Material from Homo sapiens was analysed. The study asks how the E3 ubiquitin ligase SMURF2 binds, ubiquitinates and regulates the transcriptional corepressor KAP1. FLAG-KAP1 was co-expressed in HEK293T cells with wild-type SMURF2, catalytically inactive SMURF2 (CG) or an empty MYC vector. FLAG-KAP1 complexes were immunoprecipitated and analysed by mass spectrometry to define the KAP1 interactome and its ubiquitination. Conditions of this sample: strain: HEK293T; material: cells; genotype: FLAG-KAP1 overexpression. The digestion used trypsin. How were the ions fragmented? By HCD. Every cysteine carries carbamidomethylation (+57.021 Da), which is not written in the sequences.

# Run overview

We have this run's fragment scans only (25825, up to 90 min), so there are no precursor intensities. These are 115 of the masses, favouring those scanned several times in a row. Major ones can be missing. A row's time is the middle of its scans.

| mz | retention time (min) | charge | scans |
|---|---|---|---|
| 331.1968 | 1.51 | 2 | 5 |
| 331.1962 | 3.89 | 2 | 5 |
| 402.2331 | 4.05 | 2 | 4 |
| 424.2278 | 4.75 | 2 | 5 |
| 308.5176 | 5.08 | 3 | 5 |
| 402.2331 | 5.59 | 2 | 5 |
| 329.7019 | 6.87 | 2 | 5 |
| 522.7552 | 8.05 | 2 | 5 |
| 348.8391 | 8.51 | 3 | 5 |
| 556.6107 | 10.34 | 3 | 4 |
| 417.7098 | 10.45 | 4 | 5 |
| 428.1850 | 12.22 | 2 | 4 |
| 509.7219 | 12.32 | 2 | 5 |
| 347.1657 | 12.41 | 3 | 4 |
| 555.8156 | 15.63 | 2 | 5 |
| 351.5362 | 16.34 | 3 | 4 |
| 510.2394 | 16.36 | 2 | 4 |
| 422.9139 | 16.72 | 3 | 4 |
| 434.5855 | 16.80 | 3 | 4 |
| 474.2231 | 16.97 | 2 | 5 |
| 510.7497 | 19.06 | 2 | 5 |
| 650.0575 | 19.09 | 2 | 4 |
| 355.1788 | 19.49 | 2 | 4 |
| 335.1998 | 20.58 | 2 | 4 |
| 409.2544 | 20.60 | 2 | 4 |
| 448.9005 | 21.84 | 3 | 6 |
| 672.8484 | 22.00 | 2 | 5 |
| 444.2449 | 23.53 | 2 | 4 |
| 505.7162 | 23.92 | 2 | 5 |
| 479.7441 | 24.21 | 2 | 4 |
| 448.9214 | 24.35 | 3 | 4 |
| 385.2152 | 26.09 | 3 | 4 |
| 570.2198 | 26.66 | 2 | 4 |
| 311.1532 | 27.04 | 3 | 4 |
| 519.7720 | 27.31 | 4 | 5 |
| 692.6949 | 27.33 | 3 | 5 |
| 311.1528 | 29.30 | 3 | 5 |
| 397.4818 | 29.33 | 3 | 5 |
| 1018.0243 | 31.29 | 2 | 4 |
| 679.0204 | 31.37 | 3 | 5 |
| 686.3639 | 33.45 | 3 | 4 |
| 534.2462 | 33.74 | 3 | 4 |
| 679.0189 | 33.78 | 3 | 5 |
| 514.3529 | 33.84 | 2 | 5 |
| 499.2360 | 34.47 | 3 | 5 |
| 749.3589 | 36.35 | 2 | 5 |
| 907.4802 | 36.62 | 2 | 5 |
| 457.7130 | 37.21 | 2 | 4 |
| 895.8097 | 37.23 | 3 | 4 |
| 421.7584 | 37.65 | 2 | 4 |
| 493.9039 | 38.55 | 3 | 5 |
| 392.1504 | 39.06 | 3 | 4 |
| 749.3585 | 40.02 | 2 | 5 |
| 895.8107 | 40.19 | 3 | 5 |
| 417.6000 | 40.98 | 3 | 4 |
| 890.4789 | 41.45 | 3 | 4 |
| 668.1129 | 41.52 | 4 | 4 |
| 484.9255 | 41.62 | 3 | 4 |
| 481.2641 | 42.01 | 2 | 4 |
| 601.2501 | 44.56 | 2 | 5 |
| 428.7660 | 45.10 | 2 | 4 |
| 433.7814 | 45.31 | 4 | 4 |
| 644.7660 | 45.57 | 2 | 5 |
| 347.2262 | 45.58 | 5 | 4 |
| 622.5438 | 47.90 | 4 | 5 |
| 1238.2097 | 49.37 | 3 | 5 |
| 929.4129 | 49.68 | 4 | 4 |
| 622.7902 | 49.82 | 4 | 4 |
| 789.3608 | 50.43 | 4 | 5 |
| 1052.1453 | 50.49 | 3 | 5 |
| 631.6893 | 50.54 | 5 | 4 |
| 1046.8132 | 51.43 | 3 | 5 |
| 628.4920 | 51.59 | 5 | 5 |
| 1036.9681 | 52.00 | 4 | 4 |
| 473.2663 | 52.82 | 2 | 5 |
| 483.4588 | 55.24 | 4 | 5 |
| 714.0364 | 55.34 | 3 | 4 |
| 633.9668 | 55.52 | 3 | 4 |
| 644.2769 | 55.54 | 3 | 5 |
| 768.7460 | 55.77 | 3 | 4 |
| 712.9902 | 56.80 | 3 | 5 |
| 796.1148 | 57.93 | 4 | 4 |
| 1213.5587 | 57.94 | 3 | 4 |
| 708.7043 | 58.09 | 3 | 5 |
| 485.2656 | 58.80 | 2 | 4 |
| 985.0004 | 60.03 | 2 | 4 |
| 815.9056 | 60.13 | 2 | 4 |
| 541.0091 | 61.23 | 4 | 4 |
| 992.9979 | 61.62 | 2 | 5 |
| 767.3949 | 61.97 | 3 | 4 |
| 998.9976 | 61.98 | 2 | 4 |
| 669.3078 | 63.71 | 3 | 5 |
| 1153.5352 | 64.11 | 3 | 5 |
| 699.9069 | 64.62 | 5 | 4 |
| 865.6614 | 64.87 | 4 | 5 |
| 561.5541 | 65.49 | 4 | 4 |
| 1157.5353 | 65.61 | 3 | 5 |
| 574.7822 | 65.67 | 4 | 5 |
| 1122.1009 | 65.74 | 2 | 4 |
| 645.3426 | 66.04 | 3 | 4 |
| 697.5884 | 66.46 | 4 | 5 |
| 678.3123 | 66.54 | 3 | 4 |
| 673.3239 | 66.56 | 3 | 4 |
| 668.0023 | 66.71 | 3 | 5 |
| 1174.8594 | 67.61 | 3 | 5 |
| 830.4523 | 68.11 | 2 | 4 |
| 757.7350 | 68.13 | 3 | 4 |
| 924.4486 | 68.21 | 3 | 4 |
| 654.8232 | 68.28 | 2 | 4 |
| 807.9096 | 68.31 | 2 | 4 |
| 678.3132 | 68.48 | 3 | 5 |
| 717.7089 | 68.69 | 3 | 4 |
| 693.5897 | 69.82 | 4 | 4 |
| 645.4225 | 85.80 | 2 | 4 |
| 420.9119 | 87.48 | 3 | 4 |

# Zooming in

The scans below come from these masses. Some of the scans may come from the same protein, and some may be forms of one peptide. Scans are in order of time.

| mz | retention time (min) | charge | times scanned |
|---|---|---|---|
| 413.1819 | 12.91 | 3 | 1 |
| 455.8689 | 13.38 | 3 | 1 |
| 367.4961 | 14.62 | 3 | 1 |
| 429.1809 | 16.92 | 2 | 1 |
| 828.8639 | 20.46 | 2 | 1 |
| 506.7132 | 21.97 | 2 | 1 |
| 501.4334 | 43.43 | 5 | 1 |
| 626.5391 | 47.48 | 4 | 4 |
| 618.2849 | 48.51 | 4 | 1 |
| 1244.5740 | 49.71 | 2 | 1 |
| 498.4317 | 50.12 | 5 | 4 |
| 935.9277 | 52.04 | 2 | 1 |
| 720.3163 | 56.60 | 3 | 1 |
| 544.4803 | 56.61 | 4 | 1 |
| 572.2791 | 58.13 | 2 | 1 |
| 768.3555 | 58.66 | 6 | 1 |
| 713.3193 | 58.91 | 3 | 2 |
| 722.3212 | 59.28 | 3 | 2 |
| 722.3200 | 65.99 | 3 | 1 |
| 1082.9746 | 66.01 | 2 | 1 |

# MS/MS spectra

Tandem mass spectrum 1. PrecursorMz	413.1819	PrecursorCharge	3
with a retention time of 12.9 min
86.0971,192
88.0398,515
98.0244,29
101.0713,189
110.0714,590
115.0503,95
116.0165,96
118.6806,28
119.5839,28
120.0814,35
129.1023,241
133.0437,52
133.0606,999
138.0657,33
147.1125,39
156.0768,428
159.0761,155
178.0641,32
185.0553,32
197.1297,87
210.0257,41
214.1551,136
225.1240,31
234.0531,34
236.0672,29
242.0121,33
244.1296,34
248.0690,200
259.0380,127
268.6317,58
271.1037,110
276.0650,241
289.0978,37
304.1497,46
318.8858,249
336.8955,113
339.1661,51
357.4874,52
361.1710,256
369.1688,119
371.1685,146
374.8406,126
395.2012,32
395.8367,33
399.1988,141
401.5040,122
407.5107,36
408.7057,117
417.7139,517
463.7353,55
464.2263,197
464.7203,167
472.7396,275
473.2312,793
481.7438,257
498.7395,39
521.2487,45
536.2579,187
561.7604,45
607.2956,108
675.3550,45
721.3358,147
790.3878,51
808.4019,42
Match: DCQLNAHKDH (confidence 0.99)
Source protein: Transcription intermediary factor 1-beta (TRIM28, Q13263)
Matched peaks:
156.08 y1
271.10 y2
399.20 y3
536.26 y4
268.63 y4²⁺
607.30 y5
304.15 y5²⁺
721.34 y6
361.17 y6²⁺
417.71 y7²⁺
481.74 y8²⁺
561.76 y9²⁺
374.84 y9³⁺
276.07 b2
138.07 y1-H2O
408.71 y7-H2O²⁺
472.74 y8-H2O²⁺
473.23 y8-NH3²⁺
88.04 a1
248.07 a2
407.51 precursor-NH3³⁺
244.13 int KD
289.10 int CQ
86.10 immonium L/I
101.07 immonium Q
110.07 immonium H
133.04 immonium C(cam)

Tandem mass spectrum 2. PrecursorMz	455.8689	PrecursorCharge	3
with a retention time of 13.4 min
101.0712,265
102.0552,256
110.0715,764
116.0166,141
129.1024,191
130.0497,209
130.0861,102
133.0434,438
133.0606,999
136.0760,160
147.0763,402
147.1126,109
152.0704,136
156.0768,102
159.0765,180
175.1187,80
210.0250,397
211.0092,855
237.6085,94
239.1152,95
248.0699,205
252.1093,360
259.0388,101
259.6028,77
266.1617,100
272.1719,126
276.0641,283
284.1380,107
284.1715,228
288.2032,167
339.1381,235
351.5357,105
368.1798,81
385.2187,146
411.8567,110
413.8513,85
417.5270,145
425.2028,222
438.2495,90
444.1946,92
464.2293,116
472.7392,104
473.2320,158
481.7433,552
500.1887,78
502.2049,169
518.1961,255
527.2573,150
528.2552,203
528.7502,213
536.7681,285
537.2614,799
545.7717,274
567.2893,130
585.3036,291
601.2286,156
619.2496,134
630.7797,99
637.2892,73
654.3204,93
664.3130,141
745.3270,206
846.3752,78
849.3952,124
Compared with scan 1, this peptide measures about 128.06 Da heavier. Shared peaks include that scan's b2. Shifted by that mass, divided by the ion's charge: that scan's y1 to 284.14 (y2 here), y3 to 527.26 (y4 here), y4 to 664.31 (y5 here), y5²⁺ to 368.18 (y6²⁺ here), y6 to 849.40 (y7 here).
Match: DCQLNAHKDHQ (confidence 0.99)
Source protein: Transcription intermediary factor 1-beta (TRIM28, Q13263)
Matched peaks:
147.08 y1
284.14 y2
527.26 y4
664.31 y5
368.18 y6²⁺
849.40 y7
425.20 y7²⁺
481.74 y8²⁺
545.77 y9²⁺
417.53 y10³⁺
276.06 b2
130.05 y1-NH3
472.74 y8-H2O²⁺
473.23 y8-NH3²⁺
536.77 y9-H2O²⁺
537.26 y9-NH3²⁺
248.07 a2
101.07 immonium Q
110.07 immonium H
133.04 immonium C(cam)

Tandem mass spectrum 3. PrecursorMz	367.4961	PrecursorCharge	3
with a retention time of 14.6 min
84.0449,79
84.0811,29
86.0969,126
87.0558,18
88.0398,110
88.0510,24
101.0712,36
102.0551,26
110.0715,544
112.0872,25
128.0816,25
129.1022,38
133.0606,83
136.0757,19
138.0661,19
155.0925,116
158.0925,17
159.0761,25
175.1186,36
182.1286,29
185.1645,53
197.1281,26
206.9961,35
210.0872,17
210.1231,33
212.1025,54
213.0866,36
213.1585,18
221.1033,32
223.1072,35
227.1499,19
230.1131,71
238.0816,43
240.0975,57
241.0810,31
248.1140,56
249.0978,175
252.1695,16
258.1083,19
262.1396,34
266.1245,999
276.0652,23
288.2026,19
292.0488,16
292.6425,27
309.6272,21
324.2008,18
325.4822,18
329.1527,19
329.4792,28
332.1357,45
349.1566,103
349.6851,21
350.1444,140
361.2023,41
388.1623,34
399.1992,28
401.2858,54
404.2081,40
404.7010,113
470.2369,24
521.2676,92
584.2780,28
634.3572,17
Against scan 1, this peptide measures about 137.06 Da lighter. Recurring here: that scan's b2. Shifted by that mass, divided by the ion's charge: that scan's y3 to 262.14 (y2 here), y4 to 399.20 (y3 here), y5 to 470.24 (y4 here), y6 to 584.28 (y5 here), y6²⁺ to 292.64 (y5²⁺ here).
Match: DCQLNAHKD (confidence 0.50); else other (confidence 0.50)
Source protein: Transcription intermediary factor 1-beta (TRIM28, Q13263), if the peptide is right
Matched peaks:
262.14 y2
399.20 y3
470.24 y4
584.28 y5
292.64 y5²⁺
329.15 y8³⁺
276.07 b2
404.21 y7-H2O²⁺
404.70 y7-NH3²⁺
88.04 a1
84.04 immonium Q-NH3
84.08 immonium K-NH3
86.10 immonium L/I
87.06 immonium N
101.07 immonium Q
110.07 immonium H

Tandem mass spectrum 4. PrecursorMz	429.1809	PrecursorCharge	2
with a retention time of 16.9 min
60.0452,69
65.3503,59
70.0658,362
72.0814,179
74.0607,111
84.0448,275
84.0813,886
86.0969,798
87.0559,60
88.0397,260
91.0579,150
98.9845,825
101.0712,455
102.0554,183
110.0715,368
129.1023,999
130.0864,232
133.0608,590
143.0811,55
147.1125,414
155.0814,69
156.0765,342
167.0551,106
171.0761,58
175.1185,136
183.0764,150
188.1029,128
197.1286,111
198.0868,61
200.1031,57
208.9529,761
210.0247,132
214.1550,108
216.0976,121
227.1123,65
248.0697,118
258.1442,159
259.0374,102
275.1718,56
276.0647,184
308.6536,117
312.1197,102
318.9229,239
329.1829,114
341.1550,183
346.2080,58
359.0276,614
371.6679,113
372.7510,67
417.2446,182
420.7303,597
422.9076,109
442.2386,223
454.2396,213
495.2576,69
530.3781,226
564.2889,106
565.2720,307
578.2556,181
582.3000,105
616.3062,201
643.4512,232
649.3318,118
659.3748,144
Against scan 1, this peptide measures about 380.18 Da lighter. Recurring here: scan 1's b2 and y1. Moved by the same mass, divided by the ion's charge: scan 1's y5 to 227.11 (y2 here), y6 to 341.16 (y3 here), y9²⁺ to 371.67 (y6²⁺ here).
Match: DCQLNAH (confidence 0.95)
Source protein: Transcription intermediary factor 1-beta (TRIM28, Q13263)
Matched peaks:
156.08 y1
227.11 y2
341.16 y3
454.24 y4
582.30 y5
371.67 y6²⁺
276.06 b2
565.27 y5-NH3
88.04 a1
248.07 a2
84.04 immonium Q-NH3
86.10 immonium L/I
87.06 immonium N
101.07 immonium Q
110.07 immonium H

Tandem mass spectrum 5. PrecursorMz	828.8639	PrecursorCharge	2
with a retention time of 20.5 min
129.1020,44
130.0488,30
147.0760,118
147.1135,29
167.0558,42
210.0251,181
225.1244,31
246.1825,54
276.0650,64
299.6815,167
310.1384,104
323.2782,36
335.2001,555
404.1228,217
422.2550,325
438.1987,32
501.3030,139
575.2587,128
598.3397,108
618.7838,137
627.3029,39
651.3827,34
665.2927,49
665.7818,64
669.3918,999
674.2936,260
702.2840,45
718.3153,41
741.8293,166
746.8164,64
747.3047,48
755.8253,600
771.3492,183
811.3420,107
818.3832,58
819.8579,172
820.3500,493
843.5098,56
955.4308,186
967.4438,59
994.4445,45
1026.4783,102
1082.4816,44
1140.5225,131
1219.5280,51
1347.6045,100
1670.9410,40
Relative to scan 2, the neutral mass is about 291.13 Da heavier. Recurring here: scan 2's b2 and y1. Moved by the same mass, divided by the ion's charge: that scan's y2 to 575.26 (y4 here), y4 to 818.38 (y6 here), y5 to 955.43 (y7 here), y7 to 1140.52 (y9 here), y8²⁺ to 627.30 (y10²⁺ here).
Match: DCQLNAHKDHQYQ (confidence 0.99)
Source protein: Transcription intermediary factor 1-beta (TRIM28, Q13263)
Matched peaks:
147.08 y1
310.14 y2
438.20 y3
575.26 y4
818.38 y6
955.43 y7
1026.48 y8
1140.52 y9
627.30 y10²⁺
771.35 y12²⁺
276.07 b2
404.12 b3
702.28 b6
967.44 b8
1082.48 b9
1219.53 b10
1347.60 b11
674.29 b11²⁺
755.83 b12²⁺
130.05 y1-NH3
618.78 y10-NH3²⁺
665.29 b11-H2O²⁺
665.78 b11-NH3²⁺
746.82 b12-H2O²⁺
747.30 b12-NH3²⁺
819.86 precursor-H2O²⁺
820.35 precursor-NH3²⁺

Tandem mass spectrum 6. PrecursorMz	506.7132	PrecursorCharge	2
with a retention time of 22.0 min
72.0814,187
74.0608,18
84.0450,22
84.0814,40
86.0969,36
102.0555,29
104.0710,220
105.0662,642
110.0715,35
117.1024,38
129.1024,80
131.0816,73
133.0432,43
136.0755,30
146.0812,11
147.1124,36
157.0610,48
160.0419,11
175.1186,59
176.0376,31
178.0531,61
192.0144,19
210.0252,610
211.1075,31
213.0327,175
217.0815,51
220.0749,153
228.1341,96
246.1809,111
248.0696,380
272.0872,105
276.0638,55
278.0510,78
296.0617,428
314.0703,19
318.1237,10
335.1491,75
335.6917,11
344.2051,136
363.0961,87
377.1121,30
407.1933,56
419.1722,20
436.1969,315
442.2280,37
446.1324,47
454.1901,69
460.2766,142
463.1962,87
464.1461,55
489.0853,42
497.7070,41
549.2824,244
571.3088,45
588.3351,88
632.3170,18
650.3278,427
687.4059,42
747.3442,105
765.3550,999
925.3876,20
Match: SCDTLTCR (confidence 0.99)
Source protein: Transcription intermediary factor 1-beta (TRIM28, Q13263)
Matched peaks:
175.12 y1
335.15 y2
436.20 y3
549.28 y4
650.33 y5
765.36 y6
925.39 y7
463.20 y7²⁺
248.07 b2
363.10 b3
464.15 b4
318.12 y2-NH3
419.17 y3-NH3
632.32 y5-H2O
747.34 y6-H2O
454.19 y7-H2O²⁺
446.13 b4-H2O
220.07 a2
497.71 precursor-H2O²⁺
217.08 int DT
276.06 int CD
377.11 int CDT
74.06 immonium T
86.10 immonium L/I
133.04 immonium C(cam)

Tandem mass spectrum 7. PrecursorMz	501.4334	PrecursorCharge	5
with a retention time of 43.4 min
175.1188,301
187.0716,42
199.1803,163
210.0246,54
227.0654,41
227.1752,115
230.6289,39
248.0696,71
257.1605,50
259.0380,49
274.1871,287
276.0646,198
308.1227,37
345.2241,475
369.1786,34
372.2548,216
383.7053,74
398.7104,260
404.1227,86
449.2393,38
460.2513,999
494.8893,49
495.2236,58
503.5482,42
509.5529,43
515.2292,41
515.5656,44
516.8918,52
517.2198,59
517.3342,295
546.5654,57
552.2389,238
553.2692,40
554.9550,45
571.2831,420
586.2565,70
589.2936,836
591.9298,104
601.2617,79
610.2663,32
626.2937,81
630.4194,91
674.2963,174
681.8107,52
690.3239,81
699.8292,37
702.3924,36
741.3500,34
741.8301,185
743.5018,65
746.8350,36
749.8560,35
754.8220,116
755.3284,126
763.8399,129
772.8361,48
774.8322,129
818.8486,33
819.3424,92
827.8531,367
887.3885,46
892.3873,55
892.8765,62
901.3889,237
Match: not identified

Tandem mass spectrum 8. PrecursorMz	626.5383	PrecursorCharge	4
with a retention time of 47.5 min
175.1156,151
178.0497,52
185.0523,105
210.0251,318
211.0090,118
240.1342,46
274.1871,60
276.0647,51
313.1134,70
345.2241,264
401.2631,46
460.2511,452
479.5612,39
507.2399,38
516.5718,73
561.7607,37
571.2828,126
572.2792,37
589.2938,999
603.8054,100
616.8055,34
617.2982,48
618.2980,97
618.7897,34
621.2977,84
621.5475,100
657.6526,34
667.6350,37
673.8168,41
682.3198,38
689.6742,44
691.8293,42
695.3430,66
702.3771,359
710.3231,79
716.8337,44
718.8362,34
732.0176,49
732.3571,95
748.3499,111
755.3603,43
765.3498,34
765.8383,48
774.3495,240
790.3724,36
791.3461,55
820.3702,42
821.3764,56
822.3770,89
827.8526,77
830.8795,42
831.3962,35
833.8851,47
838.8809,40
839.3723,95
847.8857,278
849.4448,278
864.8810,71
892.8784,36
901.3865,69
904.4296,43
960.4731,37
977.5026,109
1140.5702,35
Match: none found

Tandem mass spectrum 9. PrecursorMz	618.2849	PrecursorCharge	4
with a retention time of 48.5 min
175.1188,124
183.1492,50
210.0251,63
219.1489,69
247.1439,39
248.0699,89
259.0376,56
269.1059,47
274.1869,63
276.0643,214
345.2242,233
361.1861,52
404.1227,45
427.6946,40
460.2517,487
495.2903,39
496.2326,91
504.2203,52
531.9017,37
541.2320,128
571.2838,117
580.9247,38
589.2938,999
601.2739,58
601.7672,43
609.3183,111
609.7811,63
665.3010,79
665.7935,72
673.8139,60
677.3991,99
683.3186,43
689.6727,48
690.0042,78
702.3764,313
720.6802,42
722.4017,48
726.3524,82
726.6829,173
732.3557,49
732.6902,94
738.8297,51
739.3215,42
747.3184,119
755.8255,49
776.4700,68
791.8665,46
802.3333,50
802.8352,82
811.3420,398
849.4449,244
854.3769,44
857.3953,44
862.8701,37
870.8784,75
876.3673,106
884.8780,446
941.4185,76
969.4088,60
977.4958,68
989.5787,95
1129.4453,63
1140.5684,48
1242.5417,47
Match: DCQLN[-17.0265]AHKDHQYQFLEDAVR (confidence 0.45); else DCQLNAHKDHQ[-17.0265]YQFLEDAVR (confidence 0.20); else other (confidence 0.35)
Localization is not certain.
Source protein: Transcription intermediary factor 1-beta (TRIM28, Q13263), if the peptide is right
Matched peaks for the leading candidate:
175.12 y1
274.19 y2
345.22 y3
460.25 y4
589.29 y5
702.38 y6
849.44 y7
977.50 y8
1140.57 y9
689.67 y17³⁺
732.36 y18³⁺
276.06 b2
404.12 b3
747.32 b12²⁺
811.34 b13²⁺
541.23 b13³⁺
884.88 b14²⁺
941.42 b15²⁺
571.28 y5-H2O
802.33 b13-H2O²⁺
802.84 b13-NH3²⁺
876.37 b14-NH3²⁺
248.07 a2
690.00 y17³⁺ 13C
732.69 y18³⁺ 13C

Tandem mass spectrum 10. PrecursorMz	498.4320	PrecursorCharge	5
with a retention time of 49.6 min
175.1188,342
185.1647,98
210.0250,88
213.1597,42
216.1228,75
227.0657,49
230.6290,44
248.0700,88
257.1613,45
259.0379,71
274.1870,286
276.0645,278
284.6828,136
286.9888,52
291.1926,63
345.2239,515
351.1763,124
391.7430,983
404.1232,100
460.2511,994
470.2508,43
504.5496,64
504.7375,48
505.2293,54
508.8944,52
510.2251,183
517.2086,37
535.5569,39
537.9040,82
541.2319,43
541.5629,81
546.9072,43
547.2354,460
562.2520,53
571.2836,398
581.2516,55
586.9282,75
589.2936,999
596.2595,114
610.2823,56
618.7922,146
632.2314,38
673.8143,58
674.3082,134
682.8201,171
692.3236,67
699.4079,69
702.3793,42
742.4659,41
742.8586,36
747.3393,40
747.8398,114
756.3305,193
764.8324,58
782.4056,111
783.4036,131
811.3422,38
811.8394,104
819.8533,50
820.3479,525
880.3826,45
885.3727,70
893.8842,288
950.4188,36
Match: DCQLN[+0.9840]AHKDHQYQFLEDAVR (confidence 0.85); else DCQLNAHKDHQ[+0.9840]YQFLEDAVR (confidence 0.10)
Localization is not certain.
Source protein: Transcription intermediary factor 1-beta (TRIM28, Q13263)
Matched peaks for the leading candidate:
175.12 y1
274.19 y2
345.22 y3
460.25 y4
230.63 y4²⁺
589.29 y5
702.38 y6
276.06 b2
404.12 b3
517.21 b4
632.23 b5
504.55 b12³⁺
820.35 b13²⁺
547.24 b13³⁺
893.88 b14²⁺
596.26 b14³⁺
950.42 b15²⁺
257.16 y2-NH3
571.28 y5-H2O
811.34 b13-H2O²⁺
811.84 b13-NH3²⁺
885.37 b14-NH3²⁺
248.07 a2
505.23 int FLED

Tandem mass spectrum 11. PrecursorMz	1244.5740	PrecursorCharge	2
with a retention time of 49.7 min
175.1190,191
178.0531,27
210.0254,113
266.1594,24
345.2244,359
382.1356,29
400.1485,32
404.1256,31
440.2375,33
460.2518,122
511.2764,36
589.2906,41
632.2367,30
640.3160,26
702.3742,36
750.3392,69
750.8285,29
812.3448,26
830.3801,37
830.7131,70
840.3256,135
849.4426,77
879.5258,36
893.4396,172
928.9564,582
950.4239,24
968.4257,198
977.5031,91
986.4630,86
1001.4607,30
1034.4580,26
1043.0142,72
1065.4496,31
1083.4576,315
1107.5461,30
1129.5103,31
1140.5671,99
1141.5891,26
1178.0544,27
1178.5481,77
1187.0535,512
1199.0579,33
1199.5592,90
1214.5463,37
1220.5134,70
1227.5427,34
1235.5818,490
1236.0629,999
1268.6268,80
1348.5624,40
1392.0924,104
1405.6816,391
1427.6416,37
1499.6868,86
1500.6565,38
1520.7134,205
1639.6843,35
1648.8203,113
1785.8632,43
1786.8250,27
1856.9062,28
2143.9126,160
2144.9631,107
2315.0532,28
The same neutral mass as scan 10, at another charge and at about the same time. Shared peaks include that scan's b3, b5, b15²⁺, y1, y3, y4, y5 and y6.
Match: DCQLN[+0.9840]AHKDHQYQFLEDAVR (confidence 0.99)
Source protein: Transcription intermediary factor 1-beta (TRIM28, Q13263)
Matched peaks:
175.12 y1
345.22 y3
460.25 y4
589.29 y5
702.37 y6
849.44 y7
977.50 y8
1140.57 y9
1268.63 y10
1405.68 y11
1520.71 y12
1648.82 y13
1785.86 y14
893.44 y14²⁺
1856.91 y15
928.96 y15²⁺
986.46 y16²⁺
1043.01 y17²⁺
1187.05 y19²⁺
404.13 b3
632.24 b5
840.33 b7
968.43 b8
1083.46 b9
1220.51 b10
1348.56 b11
1639.68 b13
950.42 b15²⁺
2143.91 b17
1178.05 y19-H2O²⁺
1178.55 y19-NH3²⁺
1065.45 b9-H2O
1236.06 precursor-NH3²⁺
266.16 int HK

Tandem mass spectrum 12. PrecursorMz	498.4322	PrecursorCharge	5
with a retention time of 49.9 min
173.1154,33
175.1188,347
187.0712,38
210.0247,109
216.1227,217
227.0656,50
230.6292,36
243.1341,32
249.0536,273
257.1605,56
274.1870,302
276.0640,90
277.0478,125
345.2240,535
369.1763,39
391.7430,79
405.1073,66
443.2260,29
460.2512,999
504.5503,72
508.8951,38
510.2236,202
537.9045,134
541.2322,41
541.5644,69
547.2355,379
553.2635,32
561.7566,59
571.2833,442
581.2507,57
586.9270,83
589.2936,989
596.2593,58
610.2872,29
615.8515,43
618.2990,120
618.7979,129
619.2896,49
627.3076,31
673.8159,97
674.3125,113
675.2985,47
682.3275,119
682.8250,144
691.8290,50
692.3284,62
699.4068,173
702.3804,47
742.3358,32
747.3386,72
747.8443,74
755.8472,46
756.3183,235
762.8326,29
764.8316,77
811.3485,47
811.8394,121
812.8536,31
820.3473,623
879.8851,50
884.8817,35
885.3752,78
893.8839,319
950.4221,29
Same precursor as scan 10 and at about the same time. A modification may sit on another residue here, which would move the fragments between the two sites. Recurring here: scan 10's b15²⁺, y1, y2, y3, y4, y4²⁺, y5 and y6.
Match: DCQ[+0.9840]LNAHKDHQYQFLEDAVR (confidence 0.75); else DCQLN[+0.9840]AHKDHQYQFLEDAVR (confidence 0.10); else DCQLNAHKDHQ[+0.9840]YQFLEDAVR (confidence 0.05)
Localization is not certain.
Source protein: Transcription intermediary factor 1-beta (TRIM28, Q13263)
Matched peaks for the leading candidate:
175.12 y1
274.19 y2
345.22 y3
173.12 y3²⁺
460.25 y4
230.63 y4²⁺
589.29 y5
702.38 y6
276.06 b2
405.11 b3
756.32 b12²⁺
504.55 b12³⁺
820.35 b13²⁺
547.24 b13³⁺
893.88 b14²⁺
596.26 b14³⁺
950.42 b15²⁺
257.16 y2-NH3
443.23 y4-NH3
571.28 y5-H2O
811.35 b13-H2O²⁺
811.84 b13-NH3²⁺
884.88 b14-H2O²⁺
885.38 b14-NH3²⁺
187.07 int DA
243.13 int Q[+0.9840]L

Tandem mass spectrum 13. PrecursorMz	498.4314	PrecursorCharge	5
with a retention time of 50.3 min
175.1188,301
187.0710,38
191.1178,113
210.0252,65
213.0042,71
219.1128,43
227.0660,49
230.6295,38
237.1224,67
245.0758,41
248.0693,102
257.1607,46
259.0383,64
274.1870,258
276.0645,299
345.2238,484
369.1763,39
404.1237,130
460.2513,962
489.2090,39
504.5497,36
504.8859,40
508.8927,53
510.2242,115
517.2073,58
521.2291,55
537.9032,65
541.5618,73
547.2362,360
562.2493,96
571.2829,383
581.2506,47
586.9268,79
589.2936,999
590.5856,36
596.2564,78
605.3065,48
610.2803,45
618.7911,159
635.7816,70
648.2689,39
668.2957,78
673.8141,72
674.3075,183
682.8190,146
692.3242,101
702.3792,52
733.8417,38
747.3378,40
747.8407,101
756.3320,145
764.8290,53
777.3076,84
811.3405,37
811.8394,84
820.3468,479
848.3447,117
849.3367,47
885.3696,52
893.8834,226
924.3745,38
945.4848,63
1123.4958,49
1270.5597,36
Same precursor as scan 10. Recurring here: scan 10's b14³⁺, y1, y2, y3, y4, y4²⁺, y5 and y6.
Match: DCQLN[+0.9840]AHKDHQYQFLEDAVR (confidence 0.55); else DCQLNAHKDHQ[+0.9840]YQFLEDAVR (confidence 0.35)
Localization is not certain.
Source protein: Transcription intermediary factor 1-beta (TRIM28, Q13263)
Matched peaks for the leading candidate:
175.12 y1
274.19 y2
345.22 y3
460.25 y4
230.63 y4²⁺
589.29 y5
702.38 y6
276.06 b2
404.12 b3
517.21 b4
504.55 b12³⁺
820.35 b13²⁺
547.24 b13³⁺
893.88 b14²⁺
596.26 b14³⁺
257.16 y2-NH3
571.28 y5-H2O
811.34 b13-H2O²⁺
811.84 b13-NH3²⁺
885.37 b14-NH3²⁺
248.07 a2
489.21 a4
187.07 int N[+0.9840]A
227.07 int ED-H2O
245.08 int ED
504.89 b12³⁺ 13C

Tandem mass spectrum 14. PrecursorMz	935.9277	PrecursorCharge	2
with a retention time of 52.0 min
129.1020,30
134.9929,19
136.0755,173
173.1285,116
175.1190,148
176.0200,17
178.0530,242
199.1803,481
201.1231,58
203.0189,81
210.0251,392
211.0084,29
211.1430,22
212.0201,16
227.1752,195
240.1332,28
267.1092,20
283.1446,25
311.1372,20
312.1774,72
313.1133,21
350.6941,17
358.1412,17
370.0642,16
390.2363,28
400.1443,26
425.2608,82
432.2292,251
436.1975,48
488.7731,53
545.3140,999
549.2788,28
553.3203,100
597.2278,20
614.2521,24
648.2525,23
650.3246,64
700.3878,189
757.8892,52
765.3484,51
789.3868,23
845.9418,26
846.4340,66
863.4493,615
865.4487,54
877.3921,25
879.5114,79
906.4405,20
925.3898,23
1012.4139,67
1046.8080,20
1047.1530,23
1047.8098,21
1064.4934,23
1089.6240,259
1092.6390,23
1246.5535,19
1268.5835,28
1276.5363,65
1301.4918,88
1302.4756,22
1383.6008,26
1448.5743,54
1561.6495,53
Against scan 6, this peptide measures about 858.43 Da heavier. The peaks in common include scan 6's y1, y3, y4, y5, y6 and y7.
Match: PLVLFCESCDTLTCR (confidence 0.90)
Source protein: Transcription intermediary factor 1-beta (TRIM28, Q13263)
Matched peaks:
175.12 y1
436.20 y3
549.28 y4
650.32 y5
765.35 y6
925.39 y7
1012.41 y8
1301.49 y10
1448.57 y11
1561.65 y12
211.14 b2

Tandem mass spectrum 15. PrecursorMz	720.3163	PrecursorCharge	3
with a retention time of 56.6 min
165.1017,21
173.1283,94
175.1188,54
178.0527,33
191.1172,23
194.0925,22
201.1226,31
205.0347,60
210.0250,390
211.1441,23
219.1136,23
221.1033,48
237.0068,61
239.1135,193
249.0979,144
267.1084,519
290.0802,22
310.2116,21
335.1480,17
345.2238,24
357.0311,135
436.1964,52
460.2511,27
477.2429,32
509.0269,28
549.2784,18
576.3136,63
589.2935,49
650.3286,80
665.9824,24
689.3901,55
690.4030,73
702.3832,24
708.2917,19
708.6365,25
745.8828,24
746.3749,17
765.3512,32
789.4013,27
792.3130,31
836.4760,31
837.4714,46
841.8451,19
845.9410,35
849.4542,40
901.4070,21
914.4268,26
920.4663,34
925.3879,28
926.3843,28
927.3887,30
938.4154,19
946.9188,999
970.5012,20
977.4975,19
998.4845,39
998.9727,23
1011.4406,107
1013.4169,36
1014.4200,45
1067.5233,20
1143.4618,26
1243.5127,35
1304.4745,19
Compared with scan 14, this peptide measures about 288.09 Da heavier. The peaks in common include scan 14's y1, y3, y4, y5, y6 and y7.
Match: HEPLVLFCESCDTLTCR with a sodium ion in place of a proton (+21.982 Da); the site is not settled (confidence 0.90)
Source protein: Transcription intermediary factor 1-beta (TRIM28, Q13263)
Matched peaks:
175.12 y1
335.15 y2
436.20 y3
549.28 y4
650.33 y5
765.35 y6
925.39 y7
792.31 y12²⁺
841.85 y13²⁺
946.92 y15²⁺
1011.44 y16²⁺
267.11 b2
477.24 b4
576.31 b5
689.39 b6
836.48 b7
938.42 y15-NH3²⁺
249.10 b2-H2O
239.11 a2
211.14 int PL
310.21 int PLV
926.38 y7 13C
927.39 y7 13C2

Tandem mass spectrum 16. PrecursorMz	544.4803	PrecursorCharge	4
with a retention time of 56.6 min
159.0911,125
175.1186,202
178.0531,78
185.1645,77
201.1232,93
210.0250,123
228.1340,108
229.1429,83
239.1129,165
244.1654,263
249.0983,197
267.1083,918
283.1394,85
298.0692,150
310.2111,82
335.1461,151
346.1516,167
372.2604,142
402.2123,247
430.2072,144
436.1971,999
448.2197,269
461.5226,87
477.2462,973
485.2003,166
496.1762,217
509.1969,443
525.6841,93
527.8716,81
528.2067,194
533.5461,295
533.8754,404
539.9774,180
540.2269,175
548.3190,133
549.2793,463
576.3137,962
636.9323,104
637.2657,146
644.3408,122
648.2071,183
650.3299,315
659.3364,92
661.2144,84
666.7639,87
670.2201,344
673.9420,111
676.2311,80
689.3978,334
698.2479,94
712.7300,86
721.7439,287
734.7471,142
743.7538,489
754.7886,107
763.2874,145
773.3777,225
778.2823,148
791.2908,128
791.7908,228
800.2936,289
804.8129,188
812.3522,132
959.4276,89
Against scan 15, the neutral mass is about 15.97 Da heavier. Shared peaks include scan 15's b4, b5, b6, y1, y2, y3, y4 and y5. Moved by the same mass, divided by the ion's charge: that scan's y12²⁺ to 800.29.
Match: HEPLVLFCESCDTLTCR and a calcium ion in place of two protons (+37.947 Da), position not fixed by the fragments (confidence 0.90)
Source protein: Transcription intermediary factor 1-beta (TRIM28, Q13263)
Matched peaks:
175.12 y1
335.15 y2
436.20 y3
549.28 y4
650.33 y5
525.68 y8²⁺
670.22 y10²⁺
743.75 y11²⁺
800.29 y12²⁺
267.11 b2
477.25 b4
576.31 b5
689.40 b6
763.29 b12²⁺
661.21 y10-H2O²⁺
734.75 y11-H2O²⁺
791.29 y12-H2O²⁺
791.79 y12-NH3²⁺
249.10 b2-H2O
346.15 b3-H2O
804.81 b13-H2O²⁺
239.11 a2
548.32 a5
539.98 precursor-H2O⁴⁺
540.23 precursor-NH3⁴⁺
310.21 int PLV

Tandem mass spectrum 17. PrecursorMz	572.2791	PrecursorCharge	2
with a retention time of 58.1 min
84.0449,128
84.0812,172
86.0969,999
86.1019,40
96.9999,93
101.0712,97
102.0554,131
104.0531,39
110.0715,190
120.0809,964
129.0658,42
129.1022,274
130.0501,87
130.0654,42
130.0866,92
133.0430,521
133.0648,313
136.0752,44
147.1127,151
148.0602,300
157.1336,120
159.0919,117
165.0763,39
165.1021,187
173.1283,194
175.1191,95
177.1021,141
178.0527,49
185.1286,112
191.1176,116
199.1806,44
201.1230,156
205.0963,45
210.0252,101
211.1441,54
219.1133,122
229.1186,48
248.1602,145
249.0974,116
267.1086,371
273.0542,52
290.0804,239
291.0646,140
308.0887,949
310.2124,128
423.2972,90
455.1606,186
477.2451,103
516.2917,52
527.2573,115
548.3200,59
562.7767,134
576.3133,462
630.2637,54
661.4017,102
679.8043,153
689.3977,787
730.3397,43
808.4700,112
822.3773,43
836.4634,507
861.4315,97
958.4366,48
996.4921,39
Compared with scan 15, this peptide measures about 1015.38 Da lighter. Recurring here: that scan's b2, b4, b5, b6 and b7.
Match: HEPLVLFCE (confidence 0.99)
Source protein: Transcription intermediary factor 1-beta (TRIM28, Q13263)
Matched peaks:
148.06 y1
308.09 y2
455.16 y3
267.11 b2
477.25 b4
576.31 b5
689.40 b6
836.46 b7
996.49 b8
130.05 y1-H2O
290.08 y2-H2O
249.10 b2-H2O
548.32 a5
661.40 a6
808.47 a7
211.14 int PL
310.21 int PLV
423.30 int PLVL
84.04 immonium E-H2O
86.10 immonium L/I
102.06 immonium E
110.07 immonium H
120.08 immonium F
133.04 immonium C(cam)

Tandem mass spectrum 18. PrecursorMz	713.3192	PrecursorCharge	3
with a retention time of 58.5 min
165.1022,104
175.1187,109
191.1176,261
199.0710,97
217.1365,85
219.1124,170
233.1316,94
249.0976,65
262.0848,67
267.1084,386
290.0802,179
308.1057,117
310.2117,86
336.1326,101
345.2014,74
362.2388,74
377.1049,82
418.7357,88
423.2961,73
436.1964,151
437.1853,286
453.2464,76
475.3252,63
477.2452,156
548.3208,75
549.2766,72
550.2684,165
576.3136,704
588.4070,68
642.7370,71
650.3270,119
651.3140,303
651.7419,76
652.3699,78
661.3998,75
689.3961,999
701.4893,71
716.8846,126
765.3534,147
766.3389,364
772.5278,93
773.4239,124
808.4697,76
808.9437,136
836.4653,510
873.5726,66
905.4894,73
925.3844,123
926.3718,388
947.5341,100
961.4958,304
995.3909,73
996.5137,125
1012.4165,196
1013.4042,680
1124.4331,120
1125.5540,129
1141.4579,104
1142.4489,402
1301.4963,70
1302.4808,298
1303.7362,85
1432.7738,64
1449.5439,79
Match: no peptide assigned

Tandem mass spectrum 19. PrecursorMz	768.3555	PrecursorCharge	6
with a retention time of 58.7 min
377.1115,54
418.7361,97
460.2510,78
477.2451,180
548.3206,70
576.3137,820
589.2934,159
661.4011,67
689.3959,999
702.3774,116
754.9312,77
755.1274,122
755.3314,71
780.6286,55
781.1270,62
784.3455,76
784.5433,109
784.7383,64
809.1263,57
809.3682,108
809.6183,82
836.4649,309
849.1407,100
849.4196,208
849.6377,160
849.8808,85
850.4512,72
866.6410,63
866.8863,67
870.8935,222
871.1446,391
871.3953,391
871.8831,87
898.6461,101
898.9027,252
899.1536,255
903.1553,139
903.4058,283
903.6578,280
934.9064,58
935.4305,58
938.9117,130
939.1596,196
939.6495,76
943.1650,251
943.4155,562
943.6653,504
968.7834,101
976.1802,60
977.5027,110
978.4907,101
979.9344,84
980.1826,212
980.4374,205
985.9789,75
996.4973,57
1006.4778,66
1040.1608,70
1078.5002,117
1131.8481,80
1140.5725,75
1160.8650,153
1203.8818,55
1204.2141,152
Relative to scan 17, the neutral mass is about 3461.55 Da heavier. Shared peaks include that scan's b4, b5, b6, b7 and b8.
Match: HEPLVLFCESCDTLTCRDCQLNAHKDHQYQFLEDAVR (confidence 0.90)
Source protein: Transcription intermediary factor 1-beta (TRIM28, Q13263)
Matched peaks:
460.25 y4
589.29 y5
702.38 y6
977.50 y8
1140.57 y9
985.98 y16²⁺
968.78 y23³⁺
1006.48 y24³⁺
1040.16 y25³⁺
1078.50 y26³⁺
1131.85 y27³⁺
1160.87 y28³⁺
1203.88 y29³⁺
477.25 b4
576.31 b5
689.40 b6
836.46 b7
418.74 b7²⁺
996.50 b8
978.49 b8-H2O
548.32 a5
661.40 a6
377.11 int CES
1204.21 y29³⁺ 13C

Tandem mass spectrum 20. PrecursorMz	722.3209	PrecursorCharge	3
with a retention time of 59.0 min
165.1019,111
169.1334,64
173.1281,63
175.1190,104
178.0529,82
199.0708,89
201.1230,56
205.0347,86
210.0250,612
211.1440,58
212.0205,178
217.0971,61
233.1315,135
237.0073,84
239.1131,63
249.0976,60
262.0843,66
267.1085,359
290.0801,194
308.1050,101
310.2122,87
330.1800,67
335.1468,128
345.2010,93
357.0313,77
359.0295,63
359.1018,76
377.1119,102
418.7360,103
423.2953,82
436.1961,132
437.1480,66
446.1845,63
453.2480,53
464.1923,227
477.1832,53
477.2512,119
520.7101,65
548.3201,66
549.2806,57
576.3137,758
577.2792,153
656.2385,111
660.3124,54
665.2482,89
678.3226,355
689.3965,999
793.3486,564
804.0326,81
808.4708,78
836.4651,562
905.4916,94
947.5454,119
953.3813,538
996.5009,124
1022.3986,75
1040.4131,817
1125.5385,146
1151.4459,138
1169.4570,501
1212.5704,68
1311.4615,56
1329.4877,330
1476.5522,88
Relative to scan 15, this peptide measures about 6.01 Da heavier. The peaks in common include that scan's b2, b5, b6, b7, y1 and y2.
Match: HEPLVLFCESCDTLT[+27.9949]CR (confidence 0.70); else HEPLVLFCESCDT[+27.9949]LTCR (confidence 0.20)
Localization is not certain.
Source protein: Transcription intermediary factor 1-beta (TRIM28, Q13263)
Matched peaks for the leading candidate:
175.12 y1
335.15 y2
464.19 y3
577.28 y4
678.32 y5
793.35 y6
953.38 y7
1040.41 y8
520.71 y8²⁺
1169.46 y9
1329.49 y10
665.25 y10²⁺
1476.55 y11
267.11 b2
576.31 b5
689.40 b6
345.20 b6²⁺
836.47 b7
418.74 b7²⁺
996.50 b8
1125.54 b9
1212.57 b10
446.18 y3-H2O
660.31 y5-H2O
1022.40 y8-H2O
1151.45 y9-H2O
656.24 y10-H2O²⁺
249.10 b2-H2O
239.11 a2
548.32 a5
808.47 a7
211.14 int PL
262.08 int CE-CO
290.08 int CE
308.11 int FC
310.21 int PLV
359.10 int CES-H2O
377.11 int CES
423.30 int PLVL
437.15 int FCE

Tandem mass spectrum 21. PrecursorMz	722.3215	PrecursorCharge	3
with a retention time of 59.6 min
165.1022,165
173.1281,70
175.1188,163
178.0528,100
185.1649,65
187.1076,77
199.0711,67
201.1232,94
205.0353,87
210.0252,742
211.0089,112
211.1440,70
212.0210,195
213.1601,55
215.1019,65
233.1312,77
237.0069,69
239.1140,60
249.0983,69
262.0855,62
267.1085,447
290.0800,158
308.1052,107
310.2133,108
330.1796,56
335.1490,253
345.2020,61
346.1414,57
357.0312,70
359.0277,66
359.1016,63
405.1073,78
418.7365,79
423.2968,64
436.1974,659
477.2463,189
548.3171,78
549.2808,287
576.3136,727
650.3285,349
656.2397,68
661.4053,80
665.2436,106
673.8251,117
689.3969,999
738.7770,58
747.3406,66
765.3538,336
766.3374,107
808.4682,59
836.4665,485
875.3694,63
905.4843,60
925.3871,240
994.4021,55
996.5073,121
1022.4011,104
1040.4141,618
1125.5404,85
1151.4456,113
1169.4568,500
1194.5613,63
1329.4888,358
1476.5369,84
Against scan 15, this peptide measures about 6.02 Da heavier. Recurring here: scan 15's b7, y1, y2, y3, y4, y5, y6 and y7.
Match: HEPLVLFCES[+27.9949]CDTLTCR (confidence 0.90)
Source protein: Transcription intermediary factor 1-beta (TRIM28, Q13263)
Matched peaks:
175.12 y1
335.15 y2
436.20 y3
549.28 y4
650.33 y5
765.35 y6
925.39 y7
1040.41 y8
1169.46 y9
1329.49 y10
665.24 y10²⁺
738.78 y11²⁺
267.11 b2
477.25 b4
576.31 b5
689.40 b6
345.20 b6²⁺
836.47 b7
418.74 b7²⁺
1125.54 b9
747.34 y6-H2O
1022.40 y8-H2O
1151.45 y9-H2O
656.24 y10-H2O²⁺
249.10 b2-H2O
239.11 a2
548.32 a5
661.41 a6
808.47 a7
185.16 int LV-CO
211.14 int PL
213.16 int LV
262.09 int TC
290.08 int CE
308.11 int FC
310.21 int PLV
405.11 int CES[+27.9949]
423.30 int PLVL

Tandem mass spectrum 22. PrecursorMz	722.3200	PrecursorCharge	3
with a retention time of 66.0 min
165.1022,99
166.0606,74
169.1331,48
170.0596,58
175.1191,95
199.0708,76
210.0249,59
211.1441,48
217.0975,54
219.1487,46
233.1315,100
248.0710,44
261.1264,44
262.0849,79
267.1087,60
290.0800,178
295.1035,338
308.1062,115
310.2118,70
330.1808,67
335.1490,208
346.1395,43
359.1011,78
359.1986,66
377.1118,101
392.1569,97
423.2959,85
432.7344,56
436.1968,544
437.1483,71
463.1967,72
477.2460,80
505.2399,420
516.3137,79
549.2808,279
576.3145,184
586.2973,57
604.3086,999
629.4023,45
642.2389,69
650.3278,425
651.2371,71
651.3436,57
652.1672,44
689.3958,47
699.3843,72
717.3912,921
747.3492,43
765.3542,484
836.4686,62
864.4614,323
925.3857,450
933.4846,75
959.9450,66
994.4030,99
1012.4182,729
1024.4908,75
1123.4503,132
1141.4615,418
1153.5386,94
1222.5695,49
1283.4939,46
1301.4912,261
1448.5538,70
The same precursor as scan 21, but 6 min later. A modification may sit on another residue here, which would move the fragments between the two sites. Recurring here: that scan's y1, y2, y3, y4, y5, y6 and y7.
Match: [+27.9949]-HEPLVLFCESCDTLTCR (confidence 0.80); else other (confidence 0.20)
Source protein: Transcription intermediary factor 1-beta (TRIM28, Q13263), if the peptide is right
Matched peaks:
175.12 y1
335.15 y2
436.20 y3
549.28 y4
650.33 y5
765.35 y6
925.39 y7
463.20 y7²⁺
1012.42 y8
1141.46 y9
1301.49 y10
1448.55 y11
166.06 b1
295.10 b2
392.16 b3
505.24 b4
604.31 b5
717.39 b6
359.20 b6²⁺
864.46 b7
432.73 b7²⁺
1024.49 b8
1153.54 b9
747.35 y6-H2O
994.40 y8-H2O
1123.45 y9-H2O
642.24 y10-H2O²⁺
586.30 b5-H2O
699.38 b6-H2O
267.11 a2
477.25 a4
576.31 a5
689.40 a6
836.47 a7
211.14 int PL
248.07 int SC
262.08 int TC
290.08 int CE
308.11 int FC
310.21 int PLV
359.10 int CES-H2O
377.11 int CES
423.30 int PLVL
437.15 int FCE

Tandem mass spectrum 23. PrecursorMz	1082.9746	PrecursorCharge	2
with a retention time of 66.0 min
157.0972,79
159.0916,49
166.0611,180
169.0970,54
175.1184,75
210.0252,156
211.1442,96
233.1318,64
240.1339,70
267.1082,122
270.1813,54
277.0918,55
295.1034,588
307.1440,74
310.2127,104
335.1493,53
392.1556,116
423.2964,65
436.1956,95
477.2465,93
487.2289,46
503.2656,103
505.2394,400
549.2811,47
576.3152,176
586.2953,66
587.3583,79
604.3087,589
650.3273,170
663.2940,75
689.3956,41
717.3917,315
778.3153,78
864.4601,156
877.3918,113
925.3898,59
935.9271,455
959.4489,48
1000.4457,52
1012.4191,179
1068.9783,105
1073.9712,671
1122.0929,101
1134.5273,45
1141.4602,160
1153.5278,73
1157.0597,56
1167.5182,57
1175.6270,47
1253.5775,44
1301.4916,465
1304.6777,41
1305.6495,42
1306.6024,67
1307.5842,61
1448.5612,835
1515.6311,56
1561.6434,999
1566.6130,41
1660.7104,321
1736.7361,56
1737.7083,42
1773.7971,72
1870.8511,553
Same neutral mass as scan 21, at another charge, but 6 min later. A modification may sit on another residue here, which would move the fragments between the two sites. Shared peaks include scan 21's y1, y2, y3, y4, y5 and y7.
Match: [+27.9949]-HEPLVLFCESCDTLTCR (confidence 0.90)
Source protein: Transcription intermediary factor 1-beta (TRIM28, Q13263)
Matched peaks:
175.12 y1
335.15 y2
436.20 y3
549.28 y4
650.33 y5
925.39 y7
1012.42 y8
1141.46 y9
1301.49 y10
1448.56 y11
1561.64 y12
1660.71 y13
1773.80 y14
1870.85 y15
935.93 y15²⁺
1000.45 y16²⁺
166.06 b1
295.10 b2
392.16 b3
505.24 b4
604.31 b5
717.39 b6
864.46 b7
1153.53 b9
1515.63 b12
277.09 b2-H2O
487.23 b4-H2O
586.30 b5-H2O
267.11 a2
477.25 a4
576.32 a5
689.40 a6
1073.97 precursor-H2O²⁺
211.14 int PL
310.21 int PLV
423.30 int PLVL

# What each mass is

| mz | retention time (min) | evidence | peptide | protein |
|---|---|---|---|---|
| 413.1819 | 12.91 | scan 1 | DCQLNAHKDH | TRIM28 |
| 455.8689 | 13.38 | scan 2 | DCQLNAHKDHQ | TRIM28 |
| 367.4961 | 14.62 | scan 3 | DCQLNAHKD (uncertain) | TRIM28, if the peptide is right |
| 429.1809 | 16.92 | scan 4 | DCQLNAH | TRIM28 |
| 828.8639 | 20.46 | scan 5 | DCQLNAHKDHQYQ | TRIM28 |
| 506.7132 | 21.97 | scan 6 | SCDTLTCR | TRIM28 |
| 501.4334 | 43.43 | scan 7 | unknown | - |
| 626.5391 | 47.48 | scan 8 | unknown | - |
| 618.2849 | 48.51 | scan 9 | DCQLN[-17.0265]AHKDHQYQFLEDAVR (only a guess) | TRIM28, if the peptide is right |
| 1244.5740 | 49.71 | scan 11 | DCQLN[+0.9840]AHKDHQYQFLEDAVR | TRIM28 |
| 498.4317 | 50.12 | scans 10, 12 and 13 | DCQLN[+0.9840]AHKDHQYQFLEDAVR (site uncertain) | TRIM28 |
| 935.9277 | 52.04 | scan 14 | PLVLFCESCDTLTCR | TRIM28 |
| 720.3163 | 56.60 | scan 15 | HEPLVLFCESCDTLTCR, carrying a sodium ion in place of a proton (+21.982 Da) at an undetermined site | TRIM28 |
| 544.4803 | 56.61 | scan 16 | HEPLVLFCESCDTLTCR, carrying a calcium ion in place of two protons (+37.947 Da) at an undetermined site | TRIM28 |
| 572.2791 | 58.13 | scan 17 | HEPLVLFCE | TRIM28 |
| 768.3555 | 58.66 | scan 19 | HEPLVLFCESCDTLTCRDCQLNAHKDHQYQFLEDAVR | TRIM28 |
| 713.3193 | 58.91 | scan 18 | unknown | - |
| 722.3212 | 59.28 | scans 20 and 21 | HEPLVLFCES[+27.9949]CDTLTCR | TRIM28 |
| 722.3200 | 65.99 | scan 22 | [+27.9949]-HEPLVLFCESCDTLTCR (uncertain) | TRIM28, if the peptide is right |
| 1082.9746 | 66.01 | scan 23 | [+27.9949]-HEPLVLFCESCDTLTCR | TRIM28 |

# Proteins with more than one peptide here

- Scans 1, 2, 4, 5, 6, 10, 11, 12, 13, 14, 15, 16, 17, 19, 20, 21 and 23: 10 peptides of Transcription intermediary factor 1-beta (TRIM28, Q13263). These scans cover residues 214-250 of its 835 residues. Scans 3, 9 and 22 may belong here too.